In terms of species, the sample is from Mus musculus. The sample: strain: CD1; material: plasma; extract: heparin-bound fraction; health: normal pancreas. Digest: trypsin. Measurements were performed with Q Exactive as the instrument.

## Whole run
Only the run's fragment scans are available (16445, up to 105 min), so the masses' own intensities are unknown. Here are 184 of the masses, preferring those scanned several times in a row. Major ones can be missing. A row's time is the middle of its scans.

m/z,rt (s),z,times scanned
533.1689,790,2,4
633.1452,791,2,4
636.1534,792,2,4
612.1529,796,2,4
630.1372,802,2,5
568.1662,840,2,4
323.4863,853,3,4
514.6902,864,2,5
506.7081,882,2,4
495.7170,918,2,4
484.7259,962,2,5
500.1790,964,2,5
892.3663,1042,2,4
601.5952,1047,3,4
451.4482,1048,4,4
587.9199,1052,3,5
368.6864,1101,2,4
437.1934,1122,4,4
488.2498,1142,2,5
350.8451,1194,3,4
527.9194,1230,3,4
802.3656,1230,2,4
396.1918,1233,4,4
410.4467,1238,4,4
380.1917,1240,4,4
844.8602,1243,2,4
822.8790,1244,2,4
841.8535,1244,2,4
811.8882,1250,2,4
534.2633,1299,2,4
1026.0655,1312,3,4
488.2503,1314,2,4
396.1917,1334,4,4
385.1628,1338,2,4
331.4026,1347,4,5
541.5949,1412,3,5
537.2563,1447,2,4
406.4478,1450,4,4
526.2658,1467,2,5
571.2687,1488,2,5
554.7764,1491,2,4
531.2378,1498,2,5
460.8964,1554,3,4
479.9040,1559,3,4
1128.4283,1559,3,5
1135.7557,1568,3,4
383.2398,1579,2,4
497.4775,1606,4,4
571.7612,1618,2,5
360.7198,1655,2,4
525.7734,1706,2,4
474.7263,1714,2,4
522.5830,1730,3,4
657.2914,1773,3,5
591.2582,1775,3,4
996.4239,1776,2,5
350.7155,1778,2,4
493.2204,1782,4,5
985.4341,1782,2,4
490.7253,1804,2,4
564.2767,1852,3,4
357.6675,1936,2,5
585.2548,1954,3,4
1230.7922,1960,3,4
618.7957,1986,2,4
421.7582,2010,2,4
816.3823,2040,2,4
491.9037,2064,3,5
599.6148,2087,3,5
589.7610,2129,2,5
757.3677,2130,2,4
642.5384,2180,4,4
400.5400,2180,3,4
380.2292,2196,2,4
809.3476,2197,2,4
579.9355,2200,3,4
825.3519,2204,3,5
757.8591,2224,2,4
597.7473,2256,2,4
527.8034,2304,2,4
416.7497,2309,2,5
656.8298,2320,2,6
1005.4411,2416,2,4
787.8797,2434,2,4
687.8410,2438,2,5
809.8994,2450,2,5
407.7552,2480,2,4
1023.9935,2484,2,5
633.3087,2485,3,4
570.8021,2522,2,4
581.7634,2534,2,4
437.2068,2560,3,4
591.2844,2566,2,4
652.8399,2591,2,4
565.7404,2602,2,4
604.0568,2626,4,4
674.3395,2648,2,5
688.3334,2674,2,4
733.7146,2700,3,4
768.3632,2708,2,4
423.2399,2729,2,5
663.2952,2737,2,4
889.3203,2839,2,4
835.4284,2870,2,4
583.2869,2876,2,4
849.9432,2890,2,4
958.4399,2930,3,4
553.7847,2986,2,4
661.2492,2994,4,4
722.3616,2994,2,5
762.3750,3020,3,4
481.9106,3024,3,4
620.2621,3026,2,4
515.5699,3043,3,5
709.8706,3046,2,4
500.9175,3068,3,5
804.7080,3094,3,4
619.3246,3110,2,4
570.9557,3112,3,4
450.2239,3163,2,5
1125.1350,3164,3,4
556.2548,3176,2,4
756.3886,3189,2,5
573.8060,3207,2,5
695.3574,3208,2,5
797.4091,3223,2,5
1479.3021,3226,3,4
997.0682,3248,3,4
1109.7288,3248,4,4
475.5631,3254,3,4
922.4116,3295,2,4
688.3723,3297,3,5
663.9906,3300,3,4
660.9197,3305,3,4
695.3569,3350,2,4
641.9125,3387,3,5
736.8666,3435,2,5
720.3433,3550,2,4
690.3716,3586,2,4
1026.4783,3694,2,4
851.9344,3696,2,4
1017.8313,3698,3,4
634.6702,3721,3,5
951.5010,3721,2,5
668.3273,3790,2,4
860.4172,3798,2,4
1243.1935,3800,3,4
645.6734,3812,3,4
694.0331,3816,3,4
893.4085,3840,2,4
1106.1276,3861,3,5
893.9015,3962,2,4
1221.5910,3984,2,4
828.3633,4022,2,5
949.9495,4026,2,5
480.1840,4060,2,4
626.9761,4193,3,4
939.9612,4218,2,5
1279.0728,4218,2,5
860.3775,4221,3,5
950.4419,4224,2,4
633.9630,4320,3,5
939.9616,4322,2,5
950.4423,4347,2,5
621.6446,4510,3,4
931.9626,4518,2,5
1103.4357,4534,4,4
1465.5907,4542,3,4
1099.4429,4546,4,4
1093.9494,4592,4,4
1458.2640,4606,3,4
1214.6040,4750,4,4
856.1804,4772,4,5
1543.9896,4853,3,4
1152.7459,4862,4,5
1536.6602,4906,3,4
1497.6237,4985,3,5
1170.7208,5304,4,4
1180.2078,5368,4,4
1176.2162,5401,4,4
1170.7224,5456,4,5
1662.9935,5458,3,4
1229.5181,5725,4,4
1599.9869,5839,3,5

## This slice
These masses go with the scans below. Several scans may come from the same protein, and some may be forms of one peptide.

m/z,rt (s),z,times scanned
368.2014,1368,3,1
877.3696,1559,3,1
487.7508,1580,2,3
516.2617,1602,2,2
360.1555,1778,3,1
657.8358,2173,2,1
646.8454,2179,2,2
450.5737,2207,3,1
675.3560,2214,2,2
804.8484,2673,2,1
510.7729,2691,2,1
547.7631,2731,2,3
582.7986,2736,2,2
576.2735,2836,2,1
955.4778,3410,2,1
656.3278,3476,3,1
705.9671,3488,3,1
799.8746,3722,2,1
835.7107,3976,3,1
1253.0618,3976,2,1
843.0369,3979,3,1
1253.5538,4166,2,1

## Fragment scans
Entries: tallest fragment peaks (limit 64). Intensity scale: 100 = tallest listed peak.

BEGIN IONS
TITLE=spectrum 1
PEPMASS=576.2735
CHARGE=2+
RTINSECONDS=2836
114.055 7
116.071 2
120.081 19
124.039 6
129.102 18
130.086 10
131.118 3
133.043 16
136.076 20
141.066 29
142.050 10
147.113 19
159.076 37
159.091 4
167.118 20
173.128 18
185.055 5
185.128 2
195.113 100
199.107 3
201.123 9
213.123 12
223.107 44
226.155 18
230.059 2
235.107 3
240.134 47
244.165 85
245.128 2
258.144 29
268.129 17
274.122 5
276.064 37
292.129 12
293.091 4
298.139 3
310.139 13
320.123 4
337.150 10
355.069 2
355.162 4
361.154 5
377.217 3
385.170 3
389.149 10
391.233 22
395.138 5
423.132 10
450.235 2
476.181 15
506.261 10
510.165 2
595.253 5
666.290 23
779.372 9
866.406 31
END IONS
Annotation:
y1 +K	147.113
y2 +P	244.165
y3 +F	391.233
y4 +D	506.261
y5 +C(cam)	666.290
y6 +L	779.372
y7 +S	866.406
y1-H2O	129.102
y1-NH3	130.086
y2-H2O	226.155
b3-H2O	268.129
b4-H2O	355.162
a2	159.076
a3	258.144
SLC(cam) internal	361.154
LC(cam)D internal	389.149
C(cam)DF internal	423.132
SLC(cam)D internal	476.181
immonium F	120.081
immonium C(cam)	133.043
Likeliest peptide: GEVSLC(cam)DFPK
Match confidence: confident

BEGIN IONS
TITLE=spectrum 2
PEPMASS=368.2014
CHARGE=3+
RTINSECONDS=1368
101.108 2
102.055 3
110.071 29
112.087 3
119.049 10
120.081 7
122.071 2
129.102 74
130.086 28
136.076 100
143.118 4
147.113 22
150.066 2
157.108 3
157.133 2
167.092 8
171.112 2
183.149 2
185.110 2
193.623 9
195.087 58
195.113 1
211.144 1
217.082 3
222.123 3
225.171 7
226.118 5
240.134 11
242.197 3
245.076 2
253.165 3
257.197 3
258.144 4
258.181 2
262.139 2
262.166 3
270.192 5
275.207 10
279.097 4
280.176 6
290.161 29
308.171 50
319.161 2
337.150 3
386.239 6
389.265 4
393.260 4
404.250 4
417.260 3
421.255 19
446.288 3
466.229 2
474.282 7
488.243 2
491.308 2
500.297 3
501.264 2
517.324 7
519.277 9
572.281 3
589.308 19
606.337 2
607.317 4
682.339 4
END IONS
Annotation:
y1 +K	147.113
y2 +K	275.207
y3 +E	404.250
y4 +D	519.277
y5 +Y	682.339
b2 +HG	195.087
b3 +I	308.171
b4 +L	421.255
y1-H2O	129.102
y1-NH3	130.086
y2-H2O	257.197
y2-NH3	258.181
y3-H2O	386.239
y3-H2O++	193.623
y4-H2O	501.264
b3-H2O	290.161
a2	167.092
a3	280.176
a4	393.260
GI-CO internal	143.118
GI internal	171.112
DE-CO internal	217.082
EK-H2O internal	240.134
DE internal	245.076
EK internal	258.144
YD internal	279.097
immonium K	101.108
immonium E	102.055
immonium H	110.071
immonium Y	136.076
Likeliest peptide: HGILYDEKK
Match confidence: confident

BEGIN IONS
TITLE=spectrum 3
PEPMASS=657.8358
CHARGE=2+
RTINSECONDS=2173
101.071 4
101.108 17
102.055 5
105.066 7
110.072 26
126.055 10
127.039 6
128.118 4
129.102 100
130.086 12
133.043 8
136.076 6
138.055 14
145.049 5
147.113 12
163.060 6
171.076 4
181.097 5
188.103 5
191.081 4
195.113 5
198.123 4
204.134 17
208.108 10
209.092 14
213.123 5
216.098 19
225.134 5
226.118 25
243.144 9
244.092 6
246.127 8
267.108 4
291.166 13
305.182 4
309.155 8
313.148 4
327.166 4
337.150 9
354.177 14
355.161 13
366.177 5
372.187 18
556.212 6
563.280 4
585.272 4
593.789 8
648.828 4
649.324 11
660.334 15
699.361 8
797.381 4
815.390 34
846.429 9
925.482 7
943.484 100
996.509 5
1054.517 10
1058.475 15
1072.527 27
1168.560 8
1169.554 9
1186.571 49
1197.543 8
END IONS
Annotation: -
Likeliest peptide: unassigned

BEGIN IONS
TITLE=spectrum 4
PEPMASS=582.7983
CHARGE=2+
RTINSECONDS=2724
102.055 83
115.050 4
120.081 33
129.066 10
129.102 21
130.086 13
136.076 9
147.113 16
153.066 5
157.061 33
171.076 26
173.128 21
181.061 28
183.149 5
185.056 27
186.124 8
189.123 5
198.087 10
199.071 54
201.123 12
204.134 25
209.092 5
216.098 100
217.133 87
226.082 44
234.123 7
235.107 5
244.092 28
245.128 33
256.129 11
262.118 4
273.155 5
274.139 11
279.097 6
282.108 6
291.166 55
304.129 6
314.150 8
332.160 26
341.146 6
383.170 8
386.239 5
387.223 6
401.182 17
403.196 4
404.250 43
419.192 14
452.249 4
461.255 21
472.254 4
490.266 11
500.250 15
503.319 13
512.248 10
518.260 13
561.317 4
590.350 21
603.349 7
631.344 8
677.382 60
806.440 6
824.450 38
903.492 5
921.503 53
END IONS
Annotation:
y1 +K	147.113
y2 +G	204.134
y3 +S	291.166
y4 +L	404.250
y5 +V	503.319
y6 +S	590.350
y7 +S	677.382
y8 +F	824.450
y9 +P	921.503
y9++	461.255
b2 +NE	244.092
b3 +P	341.146
y1-H2O	129.102
y1-NH3	130.086
y2-H2O	186.124
y3-H2O	273.155
y3-NH3	274.139
y4-H2O	386.239
y4-NH3	387.223
y8-H2O	806.440
y9-H2O	903.492
y9-H2O++	452.249
b2-H2O	226.082
a2	216.098
LS-CO internal	173.128
LS internal	201.123
PF-CO internal	217.133
FS internal	235.107
PF internal	245.128
PFS-H2O internal	314.150
PFS internal	332.160
PFSS internal	419.192
PFSSV internal	518.260
PFSSVL internal	631.344
immonium E	102.055
immonium F	120.081
Likeliest peptide: NEPFSSVLSGK
Match confidence: confident

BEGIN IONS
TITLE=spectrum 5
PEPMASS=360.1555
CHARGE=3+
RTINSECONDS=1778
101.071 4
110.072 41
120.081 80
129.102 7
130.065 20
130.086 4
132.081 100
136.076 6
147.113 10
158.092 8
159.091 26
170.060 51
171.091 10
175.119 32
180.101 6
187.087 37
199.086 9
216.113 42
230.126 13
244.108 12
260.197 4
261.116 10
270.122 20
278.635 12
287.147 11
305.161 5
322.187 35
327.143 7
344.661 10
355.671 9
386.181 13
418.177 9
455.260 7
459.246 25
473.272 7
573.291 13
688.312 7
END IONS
Annotation:
y1 +R	175.119
y2 +F	322.187
y3 +H	459.246
y3++	230.126
y4 +N	573.291
y4++	287.147
y5 +D	688.312
y5++	344.661
y6++ +M(ox)	418.177
b2 +GW	244.108
y1-NH3	158.092
y2-NH3	305.161
y4-NH3++	278.635
y6-CH4SO++	386.181
b3-CH4SO	327.143
a2	216.113
immonium H	110.072
immonium F	120.081
immonium W	159.091
Likeliest peptide: GWM(ox)DNHFR
Match confidence: confident

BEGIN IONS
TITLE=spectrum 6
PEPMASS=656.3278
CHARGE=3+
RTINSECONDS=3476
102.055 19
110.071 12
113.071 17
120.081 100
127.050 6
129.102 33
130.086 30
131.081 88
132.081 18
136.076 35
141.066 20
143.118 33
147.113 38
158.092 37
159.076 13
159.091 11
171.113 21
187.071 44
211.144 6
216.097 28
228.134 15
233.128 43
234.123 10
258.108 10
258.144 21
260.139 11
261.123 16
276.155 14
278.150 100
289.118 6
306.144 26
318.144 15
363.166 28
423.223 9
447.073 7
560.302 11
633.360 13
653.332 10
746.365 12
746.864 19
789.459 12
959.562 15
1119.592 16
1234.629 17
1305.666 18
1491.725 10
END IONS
Annotation:
y1 +K	147.113
y2 +E	276.155
y3 +F	423.223
y5 +PL	633.360
y6 +R	789.459
y8 +GL	959.562
y9 +C(cam)	1119.592
y9++	560.302
y10 +D	1234.629
y11 +A	1305.666
y11++	653.332
y13 +GE	1491.725
y13++	746.365
b1 +(cam)-T	159.076
b2 +F	306.144
b3 +G	363.166
y1-H2O	129.102
y1-NH3	130.086
y2-H2O	258.144
a1	131.081
a2	278.150
GL-CO internal	143.118
GL internal	171.113
GE internal	187.071
PL internal	211.144
GLG internal	228.134
GEA internal	258.108
immonium E	102.055
immonium F	120.081
y13++ M+1	746.864
Likeliest peptide: (cam)-TFGLGEADC(cam)GLRPLFEK
Match confidence: fairly confident

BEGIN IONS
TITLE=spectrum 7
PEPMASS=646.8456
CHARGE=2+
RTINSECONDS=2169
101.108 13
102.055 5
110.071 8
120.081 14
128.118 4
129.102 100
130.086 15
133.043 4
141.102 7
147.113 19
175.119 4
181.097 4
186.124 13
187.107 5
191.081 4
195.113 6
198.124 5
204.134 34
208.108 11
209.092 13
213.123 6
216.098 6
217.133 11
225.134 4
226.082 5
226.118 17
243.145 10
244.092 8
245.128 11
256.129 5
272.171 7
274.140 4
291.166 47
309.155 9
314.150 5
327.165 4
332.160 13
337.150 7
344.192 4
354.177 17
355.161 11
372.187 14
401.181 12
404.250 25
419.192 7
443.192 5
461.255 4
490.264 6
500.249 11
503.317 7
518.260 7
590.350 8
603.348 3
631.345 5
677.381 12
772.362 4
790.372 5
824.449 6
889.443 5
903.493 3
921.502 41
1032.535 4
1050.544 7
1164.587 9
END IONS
Compared with scan 4, this peptide measures about 128.09 Da heavier. Shared peaks include that scan's y3, y4, y5, y6, y7, y8, y9 and y9++. Moved by the same mass: that scan's b2 to 372.187 (b3 here).
Annotation:
y1 +K	147.113
y2 +G	204.134
y3 +S	291.166
y4 +L	404.250
y5 +V	503.317
y6 +S	590.350
y7 +S	677.381
y8 +F	824.449
y9 +P	921.502
y9++	461.255
y10 +E	1050.544
y11 +N	1164.587
b2 +KN	243.145
b3 +E	372.187
b7	790.372
b8 +V	889.443
y1-H2O	129.102
y1-NH3	130.086
y2-H2O	186.124
y2-NH3	187.107
y3-NH3	274.140
y9-H2O	903.493
y10-H2O	1032.535
b2-H2O	225.134
b2-NH3	226.118
b3-H2O	354.177
b3-NH3	355.161
b7-H2O	772.362
a1	101.108
a3	344.192
NE-CO internal	216.098
PF-CO internal	217.133
NE-H2O internal	226.082
NE internal	244.092
PF internal	245.128
PFS-H2O internal	314.150
PFS internal	332.160
PFSS internal	419.192
PFSSV internal	518.260
PFSSVL internal	631.345
immonium E	102.055
immonium F	120.081
Likeliest peptide: KNEPFSSVLSGK
Match confidence: confident

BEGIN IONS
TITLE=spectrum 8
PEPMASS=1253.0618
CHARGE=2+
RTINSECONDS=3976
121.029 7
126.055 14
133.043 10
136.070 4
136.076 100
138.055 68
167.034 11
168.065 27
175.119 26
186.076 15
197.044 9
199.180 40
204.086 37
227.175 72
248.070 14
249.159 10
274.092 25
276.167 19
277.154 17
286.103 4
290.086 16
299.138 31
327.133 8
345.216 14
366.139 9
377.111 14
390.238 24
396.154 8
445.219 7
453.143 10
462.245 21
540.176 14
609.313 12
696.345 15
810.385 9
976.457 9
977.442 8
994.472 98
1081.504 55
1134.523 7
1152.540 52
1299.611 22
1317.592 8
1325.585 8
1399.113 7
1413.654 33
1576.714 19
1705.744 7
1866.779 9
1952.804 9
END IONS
Annotation:
y1 +R	175.119
y2 +T	276.167
y3 +W	462.245
y4 +F	609.313
y5 +S	696.345
y6 +N	810.385
y8 +PS	994.472
y9 +S	1081.504
y10 +A	1152.540
y11 +F	1299.611
y12 +N	1413.654
y13 +Y	1576.714
y14 +E	1705.744
y16 +SC(cam)	1952.804
b2 +IL	227.175
b3 +Y	390.238
y3-NH3	445.219
y8-H2O	976.457
y8-NH3	977.442
y10-H2O	1134.523
a2	199.180
SC(cam) internal	248.070
LY-CO internal	249.159
LY internal	277.154
YY-CO internal	299.138
YY internal	327.133
SC(cam)E internal	377.111
C(cam)EY internal	453.143
YSC(cam)E internal	540.176
immonium C(cam)	133.043
immonium Y	136.076
Likeliest peptide: ILYYSC(cam)EYNFASPSNSFWTR
Match confidence: confident

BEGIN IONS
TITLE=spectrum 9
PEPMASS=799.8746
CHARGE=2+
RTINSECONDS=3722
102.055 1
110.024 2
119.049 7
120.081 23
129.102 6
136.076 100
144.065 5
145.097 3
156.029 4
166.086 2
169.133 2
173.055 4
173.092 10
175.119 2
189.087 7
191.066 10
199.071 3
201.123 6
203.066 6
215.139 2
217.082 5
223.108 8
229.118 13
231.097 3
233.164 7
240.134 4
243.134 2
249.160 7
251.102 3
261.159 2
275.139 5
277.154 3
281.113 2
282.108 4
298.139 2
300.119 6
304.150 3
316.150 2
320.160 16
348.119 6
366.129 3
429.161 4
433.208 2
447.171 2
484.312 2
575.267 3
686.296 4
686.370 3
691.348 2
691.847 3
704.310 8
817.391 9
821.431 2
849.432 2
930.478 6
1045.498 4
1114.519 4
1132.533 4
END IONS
Annotation:
y2 +DG	191.066
y3 +I	304.150
b2 +DT	217.082
b4 +TE	447.171
b5 +K	575.267
b6 +E	704.310
b7 +L	817.391
b8 +L	930.478
b9 +D	1045.498
b10 +S	1132.533
y2-H2O	173.055
b2-H2O	199.071
b3-H2O	300.119
b4-H2O	429.161
b6-H2O	686.296
b10-H2O	1114.519
a2	189.087
LD-CO internal	201.123
DS internal	203.066
EL-CO internal	215.139
SY-CO internal	223.108
LD internal	229.118
TE internal	231.097
EL internal	243.134
YI-CO internal	249.160
SY internal	251.102
YI internal	277.154
LDS-H2O internal	298.139
LDS internal	316.150
DSY-H2O internal	348.119
DSY internal	366.129
KELL internal	484.312
immonium E	102.055
immonium Y	136.076
Likeliest peptide: DTTEKELLDSYIDG
Match confidence: confident

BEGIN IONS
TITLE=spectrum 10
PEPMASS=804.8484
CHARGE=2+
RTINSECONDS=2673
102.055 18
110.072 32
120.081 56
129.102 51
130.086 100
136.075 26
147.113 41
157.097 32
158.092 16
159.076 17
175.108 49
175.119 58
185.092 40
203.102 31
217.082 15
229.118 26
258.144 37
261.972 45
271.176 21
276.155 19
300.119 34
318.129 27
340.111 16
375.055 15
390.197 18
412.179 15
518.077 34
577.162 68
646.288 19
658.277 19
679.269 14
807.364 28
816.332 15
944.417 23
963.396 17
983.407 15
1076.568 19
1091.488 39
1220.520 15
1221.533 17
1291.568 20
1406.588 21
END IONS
Annotation:
y1 +K	147.113
y3 +NE(na)	412.179
y6 +TFF	807.364
y7 +H	944.417
y8 +F	1091.488
y9 +E	1220.520
y10 +A	1291.568
y10++	646.288
y11 +D	1406.588
b2 +TT	203.102
b3 +D	318.129
y1-H2O	129.102
y1-NH3	130.086
b2-H2O	185.092
b3-H2O	300.119
a2	175.108
TD internal	217.082
immonium E	102.055
immonium H	110.072
immonium F	120.081
y9 M+1	1221.533
Likeliest peptide: TTDAEFHTFFNEK with a sodium ion in place of a proton (+21.982 Da); the site is not settled
Match confidence: fairly confident

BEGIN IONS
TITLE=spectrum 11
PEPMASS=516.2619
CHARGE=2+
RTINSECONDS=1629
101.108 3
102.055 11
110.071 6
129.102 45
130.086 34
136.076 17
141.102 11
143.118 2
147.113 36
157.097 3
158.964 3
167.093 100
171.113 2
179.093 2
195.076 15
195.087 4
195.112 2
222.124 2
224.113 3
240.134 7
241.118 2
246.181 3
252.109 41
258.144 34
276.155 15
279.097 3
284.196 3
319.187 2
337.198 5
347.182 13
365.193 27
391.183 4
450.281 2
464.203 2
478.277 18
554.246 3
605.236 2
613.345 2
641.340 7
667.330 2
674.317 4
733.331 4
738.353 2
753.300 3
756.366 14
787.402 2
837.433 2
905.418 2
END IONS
Annotation:
y1 +K	147.113
y2 +E	276.155
y3 +D	391.183
y4 +Y	554.246
y5 +L	667.330
y7 +GI	837.433
b1 +(cam)-H	195.087
b2 +G	252.109
b3 +I	365.193
b4 +L	478.277
b5 +Y	641.340
b6 +D	756.366
y1-H2O	129.102
y1-NH3	130.086
y2-H2O	258.144
b3-H2O	347.182
b6-H2O	738.353
a1	167.093
a2	224.113
a3	337.198
a4	450.281
a5	613.345
GI-CO internal	143.118
GI internal	171.113
YD internal	279.097
GIL internal	284.196
immonium K	101.108
immonium E	102.055
immonium H	110.071
immonium Y	136.076
Likeliest peptide: (cam)-HGILYDEK
Match confidence: tentative
Next best: H(cam)GILYDEK - doubtful

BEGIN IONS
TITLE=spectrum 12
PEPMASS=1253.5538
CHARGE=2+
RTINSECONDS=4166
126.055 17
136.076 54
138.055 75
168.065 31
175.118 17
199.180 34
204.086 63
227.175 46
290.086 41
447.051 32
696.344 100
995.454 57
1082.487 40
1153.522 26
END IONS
Relative to scan 8, this peptide measures about 0.98 Da heavier. Shared peaks include scan 8's b2, y1 and y5. Shifted by that mass: that scan's y8 to 995.454, y9 to 1082.487, y10 to 1153.522.
Annotation:
y1 +R	175.118
y5	696.344
y8 +PSN(deam)	995.454
y9 +S	1082.487
y10 +A	1153.522
b2 +IL	227.175
a2	199.180
immonium Y	136.076
Likeliest peptide: ILYYSC(cam)EYNFASPSN(deam)SFWTR
Match confidence: fairly confident

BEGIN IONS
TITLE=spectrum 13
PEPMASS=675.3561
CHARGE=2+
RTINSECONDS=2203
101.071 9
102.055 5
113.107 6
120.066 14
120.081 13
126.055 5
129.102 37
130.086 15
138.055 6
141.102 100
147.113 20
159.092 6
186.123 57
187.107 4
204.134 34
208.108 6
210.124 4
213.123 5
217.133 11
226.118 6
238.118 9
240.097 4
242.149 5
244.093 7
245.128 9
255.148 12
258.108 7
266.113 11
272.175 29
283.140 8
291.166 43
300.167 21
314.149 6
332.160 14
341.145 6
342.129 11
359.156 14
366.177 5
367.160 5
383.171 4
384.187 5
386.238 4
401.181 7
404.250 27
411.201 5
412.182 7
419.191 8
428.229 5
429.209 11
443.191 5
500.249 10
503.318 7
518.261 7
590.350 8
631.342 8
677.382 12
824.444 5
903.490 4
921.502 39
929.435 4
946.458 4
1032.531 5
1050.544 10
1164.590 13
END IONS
Against scan 7, the neutral mass is about 57.02 Da heavier. Recurring here: scan 7's y4, y5, y6, y7, y8, y9, y10 and y11. Moved by the same mass: scan 7's b2 to 300.167, b3 to 429.209, b8 to 946.458.
Annotation:
y1 +K	147.113
y2 +G	204.134
y3 +S	291.166
y4 +L	404.250
y5 +V	503.318
y6 +S	590.350
y7 +S	677.382
y8 +F	824.444
y9 +P	921.502
y10 +E	1050.544
y11 +N	1164.590
b1 +(cam)-K	186.123
b2 +N	300.167
b3 +E	429.209
b8	946.458
y1-H2O	129.102
y1-NH3	130.086
y2-NH3	187.107
y4-H2O	386.238
y9-H2O	903.490
y10-H2O	1032.531
b2-NH3	283.140
b3-H2O	411.201
b3-NH3	412.182
b8-NH3	929.435
a2	272.175
PF-CO internal	217.133
NE internal	244.093
PF internal	245.128
PFS-H2O internal	314.149
PFS internal	332.160
NEP internal	341.145
PFSS internal	419.191
PFSSV internal	518.261
PFSSVL internal	631.342
immonium E	102.055
immonium F	120.081
Likeliest peptide: (cam)-KNEPFSSVLSGK
Match confidence: fairly confident

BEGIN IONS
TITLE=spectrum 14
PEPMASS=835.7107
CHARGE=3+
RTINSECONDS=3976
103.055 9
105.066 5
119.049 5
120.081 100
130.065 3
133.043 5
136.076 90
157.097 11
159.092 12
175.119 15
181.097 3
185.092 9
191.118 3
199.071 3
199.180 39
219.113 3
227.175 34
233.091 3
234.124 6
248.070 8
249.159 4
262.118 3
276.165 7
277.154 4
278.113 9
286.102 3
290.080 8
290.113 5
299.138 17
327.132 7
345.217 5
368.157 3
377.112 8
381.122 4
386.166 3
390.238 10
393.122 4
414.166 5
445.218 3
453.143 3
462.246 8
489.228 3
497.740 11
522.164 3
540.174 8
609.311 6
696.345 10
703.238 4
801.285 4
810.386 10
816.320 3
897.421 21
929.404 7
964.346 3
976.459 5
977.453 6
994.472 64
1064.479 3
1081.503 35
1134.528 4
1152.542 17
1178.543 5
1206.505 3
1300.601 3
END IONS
The same neutral mass as scan 8, at another charge and at about the same time. The peaks in common include scan 8's y2, y3, y4, y5, y6, y8, y9 and y10.
Annotation:
y1 +R	175.119
y2 +T	276.165
y3 +W	462.246
y4 +F	609.311
y5 +S	696.345
y6 +N	810.386
y7 +S	897.421
y8 +P	994.472
y8++	497.740
y9 +S	1081.503
y10 +A	1152.542
b2 +IL	227.175
b3 +Y	390.238
b7	929.404
b9 +YN	1206.505
y3-NH3	445.218
y8-H2O	976.459
y8-NH3	977.453
y8-NH3++	489.228
y9-NH3	1064.479
y10-H2O	1134.528
a2	199.180
SP-CO internal	157.097
SP internal	185.092
FA-CO internal	191.118
FA internal	219.113
NF-CO internal	234.124
SC(cam) internal	248.070
LY-CO internal	249.159
NF internal	262.118
LY internal	277.154
YN internal	278.113
C(cam)E internal	290.080
YY-CO internal	299.138
YY internal	327.132
SC(cam)E internal	377.112
SPSN internal	386.166
YYS internal	414.166
C(cam)EY internal	453.143
YSC(cam)E internal	540.174
immonium F	120.081
immonium C(cam)	133.043
immonium Y	136.076
immonium W	159.092
Likeliest peptide: ILYYSC(cam)EYNFASPSNSFWTR
Match confidence: confident

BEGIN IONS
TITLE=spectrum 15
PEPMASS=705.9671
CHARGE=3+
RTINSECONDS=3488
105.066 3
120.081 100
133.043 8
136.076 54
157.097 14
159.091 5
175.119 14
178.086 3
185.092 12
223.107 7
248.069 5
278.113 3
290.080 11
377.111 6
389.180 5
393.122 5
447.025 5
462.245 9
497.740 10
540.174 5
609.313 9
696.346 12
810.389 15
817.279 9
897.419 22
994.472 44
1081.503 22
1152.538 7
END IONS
Against scan 8, this peptide measures about 389.23 Da lighter. Shared peaks include scan 8's y1, y3, y4, y5, y6, y8, y9 and y10.
Annotation:
y1 +R	175.119
y3 +WT	462.245
y4 +F	609.313
y5 +S	696.346
y6 +N	810.389
y7 +S	897.419
y8 +P	994.472
y8++	497.740
y9 +S	1081.503
y10 +A	1152.538
b4	540.174
b6 +YN	817.279
b3-H2O	393.122
a2	223.107
SP-CO internal	157.097
SP internal	185.092
SC(cam) internal	248.069
YN internal	278.113
C(cam)E internal	290.080
SC(cam)E internal	377.111
immonium F	120.081
immonium C(cam)	133.043
immonium Y	136.076
immonium W	159.091
Likeliest peptide: YSC(cam)EYNFASPSNSFWTR
Match confidence: confident

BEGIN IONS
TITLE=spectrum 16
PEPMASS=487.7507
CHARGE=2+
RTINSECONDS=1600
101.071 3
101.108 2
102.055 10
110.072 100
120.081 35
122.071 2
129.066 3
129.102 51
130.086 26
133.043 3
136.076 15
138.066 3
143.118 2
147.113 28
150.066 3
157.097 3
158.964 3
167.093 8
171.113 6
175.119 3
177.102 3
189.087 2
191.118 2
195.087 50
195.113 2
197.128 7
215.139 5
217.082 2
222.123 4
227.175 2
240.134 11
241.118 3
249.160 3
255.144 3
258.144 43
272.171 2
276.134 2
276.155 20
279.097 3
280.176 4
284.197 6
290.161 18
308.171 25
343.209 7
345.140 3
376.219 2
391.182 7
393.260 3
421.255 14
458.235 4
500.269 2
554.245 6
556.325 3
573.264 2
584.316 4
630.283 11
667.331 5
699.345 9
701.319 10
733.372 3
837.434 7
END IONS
Compared with scan 2, this peptide measures about 128.10 Da lighter. The peaks in common include that scan's b2, b3, b4 and y1. Shifted by that mass: scan 2's y3 to 276.155 (y2 here), y4 to 391.182 (y3 here), y5 to 554.245 (y4 here).
Annotation:
y1 +K	147.113
y2 +E	276.155
y3 +D	391.182
y4 +Y	554.245
y5 +L	667.331
y7 +GI	837.434
b2 +HG	195.087
b3 +I	308.171
b4 +L	421.255
b5 +Y	584.316
b6 +D	699.345
y1-H2O	129.102
y1-NH3	130.086
y2-H2O	258.144
b3-H2O	290.161
a2	167.093
a3	280.176
a4	393.260
a5	556.325
GI-CO internal	143.118
GI internal	171.113
IL internal	227.175
YD internal	279.097
GIL internal	284.197
immonium K	101.108
immonium E	102.055
immonium H	110.072
immonium Y	136.076
Likeliest peptide: HGILYDEK
Match confidence: confident

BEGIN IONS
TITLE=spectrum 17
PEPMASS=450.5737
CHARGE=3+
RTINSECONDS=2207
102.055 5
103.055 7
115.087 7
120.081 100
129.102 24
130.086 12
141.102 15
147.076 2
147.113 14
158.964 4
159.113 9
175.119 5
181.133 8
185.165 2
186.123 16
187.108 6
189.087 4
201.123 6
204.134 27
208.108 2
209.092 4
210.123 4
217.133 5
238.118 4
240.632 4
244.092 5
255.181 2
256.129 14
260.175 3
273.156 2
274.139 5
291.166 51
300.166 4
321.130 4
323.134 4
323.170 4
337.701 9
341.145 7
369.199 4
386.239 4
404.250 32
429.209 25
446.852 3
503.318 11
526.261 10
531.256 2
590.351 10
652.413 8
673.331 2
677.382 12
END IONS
Same neutral mass as scan 13, at another charge and at about the same time. Recurring here: that scan's b3, y1, y2, y3, y4, y5, y6 and y7.
Annotation:
y1 +K	147.113
y2 +G	204.134
y3 +S	291.166
y4 +L	404.250
y5 +V	503.318
y6 +S	590.351
y7 +S	677.382
b1 +(cam)-K	186.123
b2 +N	300.166
b3 +E	429.209
b4 +P	526.261
b5 +F	673.331
y1-H2O	129.102
y1-NH3	130.086
y2-NH3	187.108
y3-H2O	273.156
y3-NH3	274.139
y4-H2O	386.239
LS internal	201.123
NE internal	244.092
NEP-H2O internal	323.134
NEP internal	341.145
immonium E	102.055
immonium F	120.081
Likeliest peptide: (cam)-KNEPFSSVLSGK
Match confidence: leaning
Next best: K(cam)NEPFSSVLSGK - doubtful

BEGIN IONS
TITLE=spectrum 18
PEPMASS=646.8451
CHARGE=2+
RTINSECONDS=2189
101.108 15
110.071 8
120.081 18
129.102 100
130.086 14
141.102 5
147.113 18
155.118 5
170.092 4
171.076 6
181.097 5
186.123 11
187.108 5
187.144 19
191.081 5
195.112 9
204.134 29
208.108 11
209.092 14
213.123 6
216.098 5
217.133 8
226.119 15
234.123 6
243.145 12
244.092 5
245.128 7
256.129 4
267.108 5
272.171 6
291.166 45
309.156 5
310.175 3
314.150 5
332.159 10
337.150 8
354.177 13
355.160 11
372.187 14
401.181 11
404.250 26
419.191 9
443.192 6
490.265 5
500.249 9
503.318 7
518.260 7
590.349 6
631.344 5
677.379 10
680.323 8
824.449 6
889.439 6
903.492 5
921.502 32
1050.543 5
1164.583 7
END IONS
Same precursor as scan 7 and at about the same time. Shared peaks include scan 7's y4, y5, y6, y7, y8, y9, y10 and y11.
Annotation:
y1 +K	147.113
y2 +G	204.134
y3 +S	291.166
y4 +L	404.250
y5 +V	503.318
y6 +S	590.349
y7 +S	677.379
y8 +F	824.449
y9 +P	921.502
y10 +E	1050.543
y11 +N	1164.583
b2 +KN	243.145
b3 +E	372.187
b8	889.439
y1-H2O	129.102
y1-NH3	130.086
y2-H2O	186.123
y2-NH3	187.108
y9-H2O	903.492
b2-NH3	226.119
b3-H2O	354.177
b3-NH3	355.160
a1	101.108
NE-CO internal	216.098
PF-CO internal	217.133
NE internal	244.092
PF internal	245.128
PFS-H2O internal	314.150
PFS internal	332.159
PFSS internal	419.191
PFSSV internal	518.260
PFSSVL internal	631.344
immonium F	120.081
Likeliest peptide: KNEPFSSVLSGK
Match confidence: confident

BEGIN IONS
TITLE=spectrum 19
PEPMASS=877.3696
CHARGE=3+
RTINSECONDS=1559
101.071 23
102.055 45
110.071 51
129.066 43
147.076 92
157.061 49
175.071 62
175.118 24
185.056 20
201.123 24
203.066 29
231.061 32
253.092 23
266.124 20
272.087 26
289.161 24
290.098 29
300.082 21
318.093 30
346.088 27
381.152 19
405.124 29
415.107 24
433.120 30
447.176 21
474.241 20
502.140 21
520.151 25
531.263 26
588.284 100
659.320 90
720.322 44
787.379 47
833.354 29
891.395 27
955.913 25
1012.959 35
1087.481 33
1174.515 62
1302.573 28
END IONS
Annotation:
y1 +R	175.118
y3 +GG	289.161
y5 +GQ	474.241
y6 +G	531.263
y7 +G	588.284
y8 +A	659.320
y9 +Q	787.379
y12 +GNE	1087.481
y13 +S	1174.515
y14 +Q	1302.573
y15++ +H	720.322
y18++ +VQD	891.395
y19++ +E	955.913
b2 +SS	175.071
b3 +D	290.098
b4 +D	405.124
b5 +D	520.151
y17-NH3++	833.354
b2-H2O	157.061
b3-H2O	272.087
b5-H2O	502.140
a2	147.076
AG internal	129.066
SD-H2O internal	185.056
SL internal	201.123
SD internal	203.066
DD internal	231.061
DH internal	253.092
HQ internal	266.124
SDD-H2O internal	300.082
SDD internal	318.093
DDD internal	346.088
QDH internal	381.152
SDDD internal	433.120
immonium Q	101.071
immonium E	102.055
immonium H	110.071
Likeliest peptide: SSDDDSLEVQDHQSGNEQAGGGQGGR
Match confidence: confident

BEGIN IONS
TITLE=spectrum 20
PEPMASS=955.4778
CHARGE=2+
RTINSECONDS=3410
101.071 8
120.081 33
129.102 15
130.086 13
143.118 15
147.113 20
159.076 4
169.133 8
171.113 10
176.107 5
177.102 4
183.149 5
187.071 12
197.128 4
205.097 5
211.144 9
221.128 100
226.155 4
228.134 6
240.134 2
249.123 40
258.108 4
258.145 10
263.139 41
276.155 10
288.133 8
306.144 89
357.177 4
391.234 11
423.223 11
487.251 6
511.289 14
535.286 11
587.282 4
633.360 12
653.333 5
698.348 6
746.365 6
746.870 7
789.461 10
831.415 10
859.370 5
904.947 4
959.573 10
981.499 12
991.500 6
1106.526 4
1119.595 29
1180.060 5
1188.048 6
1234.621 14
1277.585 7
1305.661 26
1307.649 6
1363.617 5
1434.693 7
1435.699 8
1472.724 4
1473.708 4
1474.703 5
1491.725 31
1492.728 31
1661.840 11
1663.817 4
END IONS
Relative to scan 6, the neutral mass is about 57.02 Da lighter. Recurring here: that scan's y6, y8, y9, y10, y11, y11++, y13 and y13++. Moved by the same mass: that scan's b2 to 249.123, b3 to 306.144.
Annotation:
y1 +K	147.113
y2 +E	276.155
y3 +F	423.223
y5 +PL	633.360
y6 +R	789.461
y8 +GL	959.573
y9 +C(cam)	1119.595
y10 +D	1234.621
y11 +A	1305.661
y11++	653.333
y12 +E	1434.693
y13 +G	1491.725
y13++	746.365
y15 +GL	1661.840
y15++	831.415
y16++ +F	904.947
b2 +TF	249.123
b3 +G	306.144
b12	1277.585
y1-H2O	129.102
y1-NH3	130.086
y2-H2O	258.145
y13-H2O	1473.708
y13-NH3	1474.703
b3-H2O	288.133
b6-H2O	587.282
a2	221.128
GL-CO internal	143.118
GE-CO internal	159.076
GL internal	171.113
FG-CO internal	177.102
PL-CO internal	183.149
GE internal	187.071
FG internal	205.097
PL internal	211.144
GLG internal	228.134
GEA internal	258.108
GLGE internal	357.177
PLFE internal	487.251
immonium F	120.081
y13++ M+1	746.870
y12 M+1	1435.699
y13 M+1	1492.728
Likeliest peptide: TFGLGEADC(cam)GLRPLFEK
Match confidence: confident

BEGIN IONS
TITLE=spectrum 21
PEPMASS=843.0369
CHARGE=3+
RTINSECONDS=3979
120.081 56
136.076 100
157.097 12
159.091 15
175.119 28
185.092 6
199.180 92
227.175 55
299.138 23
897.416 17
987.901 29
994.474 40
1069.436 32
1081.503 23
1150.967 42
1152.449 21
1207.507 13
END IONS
Annotation:
y1 +R	175.119
y7	897.416
y8 +P	994.474
y9 +S	1081.503
y16++	987.901
y17++ +Y	1069.436
y18++ +Y	1150.967
y19++ +L	1207.507
b2 +IL	227.175
a2	199.180
SP-CO internal	157.097
SP internal	185.092
immonium F	120.081
immonium Y	136.076
immonium W	159.091
Likeliest peptide: ILYYSC(cam)EYNFASPSNSFWTR, carrying a sodium ion in place of a proton (+21.982 Da) at an undetermined site
Match confidence: tentative

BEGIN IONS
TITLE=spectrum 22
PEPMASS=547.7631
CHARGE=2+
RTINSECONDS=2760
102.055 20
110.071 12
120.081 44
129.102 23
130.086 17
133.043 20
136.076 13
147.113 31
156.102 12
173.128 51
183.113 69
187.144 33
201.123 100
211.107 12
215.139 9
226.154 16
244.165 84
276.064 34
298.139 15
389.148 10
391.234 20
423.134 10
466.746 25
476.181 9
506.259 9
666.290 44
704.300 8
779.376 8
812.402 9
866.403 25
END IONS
Against scan 1, this peptide measures about 57.02 Da lighter. Shared peaks include that scan's y1, y2, y3, y4, y5, y6 and y7.
Annotation:
y1 +K	147.113
y2 +P	244.165
y3 +F	391.234
y4 +D	506.259
y5 +C(cam)	666.290
y6 +L	779.376
y7 +S	866.403
b6	704.300
y1-H2O	129.102
y1-NH3	130.086
y2-H2O	226.154
b2-H2O	211.107
b3-H2O	298.139
a1	102.055
a2	201.123
C(cam)D internal	276.064
LC(cam)D internal	389.148
C(cam)DF internal	423.134
SLC(cam)D internal	476.181
immonium F	120.081
immonium C(cam)	133.043
Likeliest peptide: EVSLC(cam)DFPK
Match confidence: confident

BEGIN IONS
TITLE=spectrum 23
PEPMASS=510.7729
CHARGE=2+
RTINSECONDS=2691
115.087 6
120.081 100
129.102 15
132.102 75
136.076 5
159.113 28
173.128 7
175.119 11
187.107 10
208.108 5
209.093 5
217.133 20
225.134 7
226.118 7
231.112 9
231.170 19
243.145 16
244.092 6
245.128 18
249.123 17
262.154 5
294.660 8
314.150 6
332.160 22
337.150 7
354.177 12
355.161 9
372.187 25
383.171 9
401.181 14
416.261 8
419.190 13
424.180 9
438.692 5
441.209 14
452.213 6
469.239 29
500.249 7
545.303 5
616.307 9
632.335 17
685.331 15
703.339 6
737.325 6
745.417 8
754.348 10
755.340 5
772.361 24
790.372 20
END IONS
Relative to scan 18, the neutral mass is about 272.14 Da lighter. The peaks in common include that scan's b2 and b3. Shifted by that mass: scan 18's y4 to 132.102 (y1 here), y5 to 231.170 (y2 here).
Annotation:
y1 +L	132.102
y2 +V	231.170
b2 +KN	243.145
b3 +E	372.187
b4 +P	469.239
b5 +F	616.307
b6 +S	703.339
b7 +S	790.372
b2-H2O	225.134
b2-NH3	226.118
b3-H2O	354.177
b3-NH3	355.161
b4-NH3	452.213
b6-H2O	685.331
b7-H2O	772.361
SV-CO internal	159.113
SV internal	187.107
PF-CO internal	217.133
NE internal	244.092
PF internal	245.128
PFS-H2O internal	314.150
PFS internal	332.160
PFSS internal	419.190
immonium F	120.081
Likeliest peptide: KNEPFSSVL
Match confidence: confident

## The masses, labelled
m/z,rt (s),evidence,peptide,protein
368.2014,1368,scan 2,HGILYDEKK,Cfhr1
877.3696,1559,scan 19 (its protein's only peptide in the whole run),SSDDDSLEVQDHQSGNEQAGGGQGGR,Predicted gene 6619 (F6URP1) (rests on one peptide)
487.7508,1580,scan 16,HGILYDEK,Cfhr1
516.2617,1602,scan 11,(cam)-HGILYDEK (site uncertain),Cfhr1
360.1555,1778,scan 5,GWM(ox)DNHFR,Apoc3
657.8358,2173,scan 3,unlabelled,-
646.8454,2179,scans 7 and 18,KNEPFSSVLSGK,Cfhr1
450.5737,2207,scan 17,(cam)-KNEPFSSVLSGK (site uncertain),Cfhr1
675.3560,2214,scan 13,(cam)-KNEPFSSVLSGK,Cfhr1
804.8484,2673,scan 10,"TTDAEFHTFFNEK plus a sodium ion in place of a proton (+21.982 Da), site not determined",F2
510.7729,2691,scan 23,KNEPFSSVL,Cfhr1
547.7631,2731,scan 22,EVSLC(cam)DFPK,Cfhr1
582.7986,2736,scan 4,NEPFSSVLSGK,Cfhr1
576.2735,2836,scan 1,GEVSLC(cam)DFPK,Cfhr1
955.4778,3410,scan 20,TFGLGEADC(cam)GLRPLFEK,F2
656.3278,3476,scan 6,(cam)-TFGLGEADC(cam)GLRPLFEK,F2
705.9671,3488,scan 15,YSC(cam)EYNFASPSNSFWTR,Cfhr1
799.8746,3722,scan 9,DTTEKELLDSYIDG,F2
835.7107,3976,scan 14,ILYYSC(cam)EYNFASPSNSFWTR,Cfhr1
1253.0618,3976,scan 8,ILYYSC(cam)EYNFASPSNSFWTR,Cfhr1
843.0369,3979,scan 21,ILYYSC(cam)EYNFASPSNSFWTR with a sodium ion in place of a proton (+21.982 Da); the site is not settled (only a guess),"Cfhr1, if the peptide is right"
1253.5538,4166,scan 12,ILYYSC(cam)EYNFASPSN(deam)SFWTR,Cfhr1

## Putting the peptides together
- Scans 1, 2, 4, 7, 8, 11, 12, 13, 14, 15, 16, 17, 18, 22 and 23: 9 peptides of Complement factor H-related 1 (Cfhr1, Q61406). These scans cover residues 23-32 and 35-74 of its 343 residues. Scan 21 may belong here too.
- Scans 6, 9, 10 and 20: 3 peptides of Prothrombin (F2, P19221). These scans cover residues 312-341 and 346-359 of its 618 residues.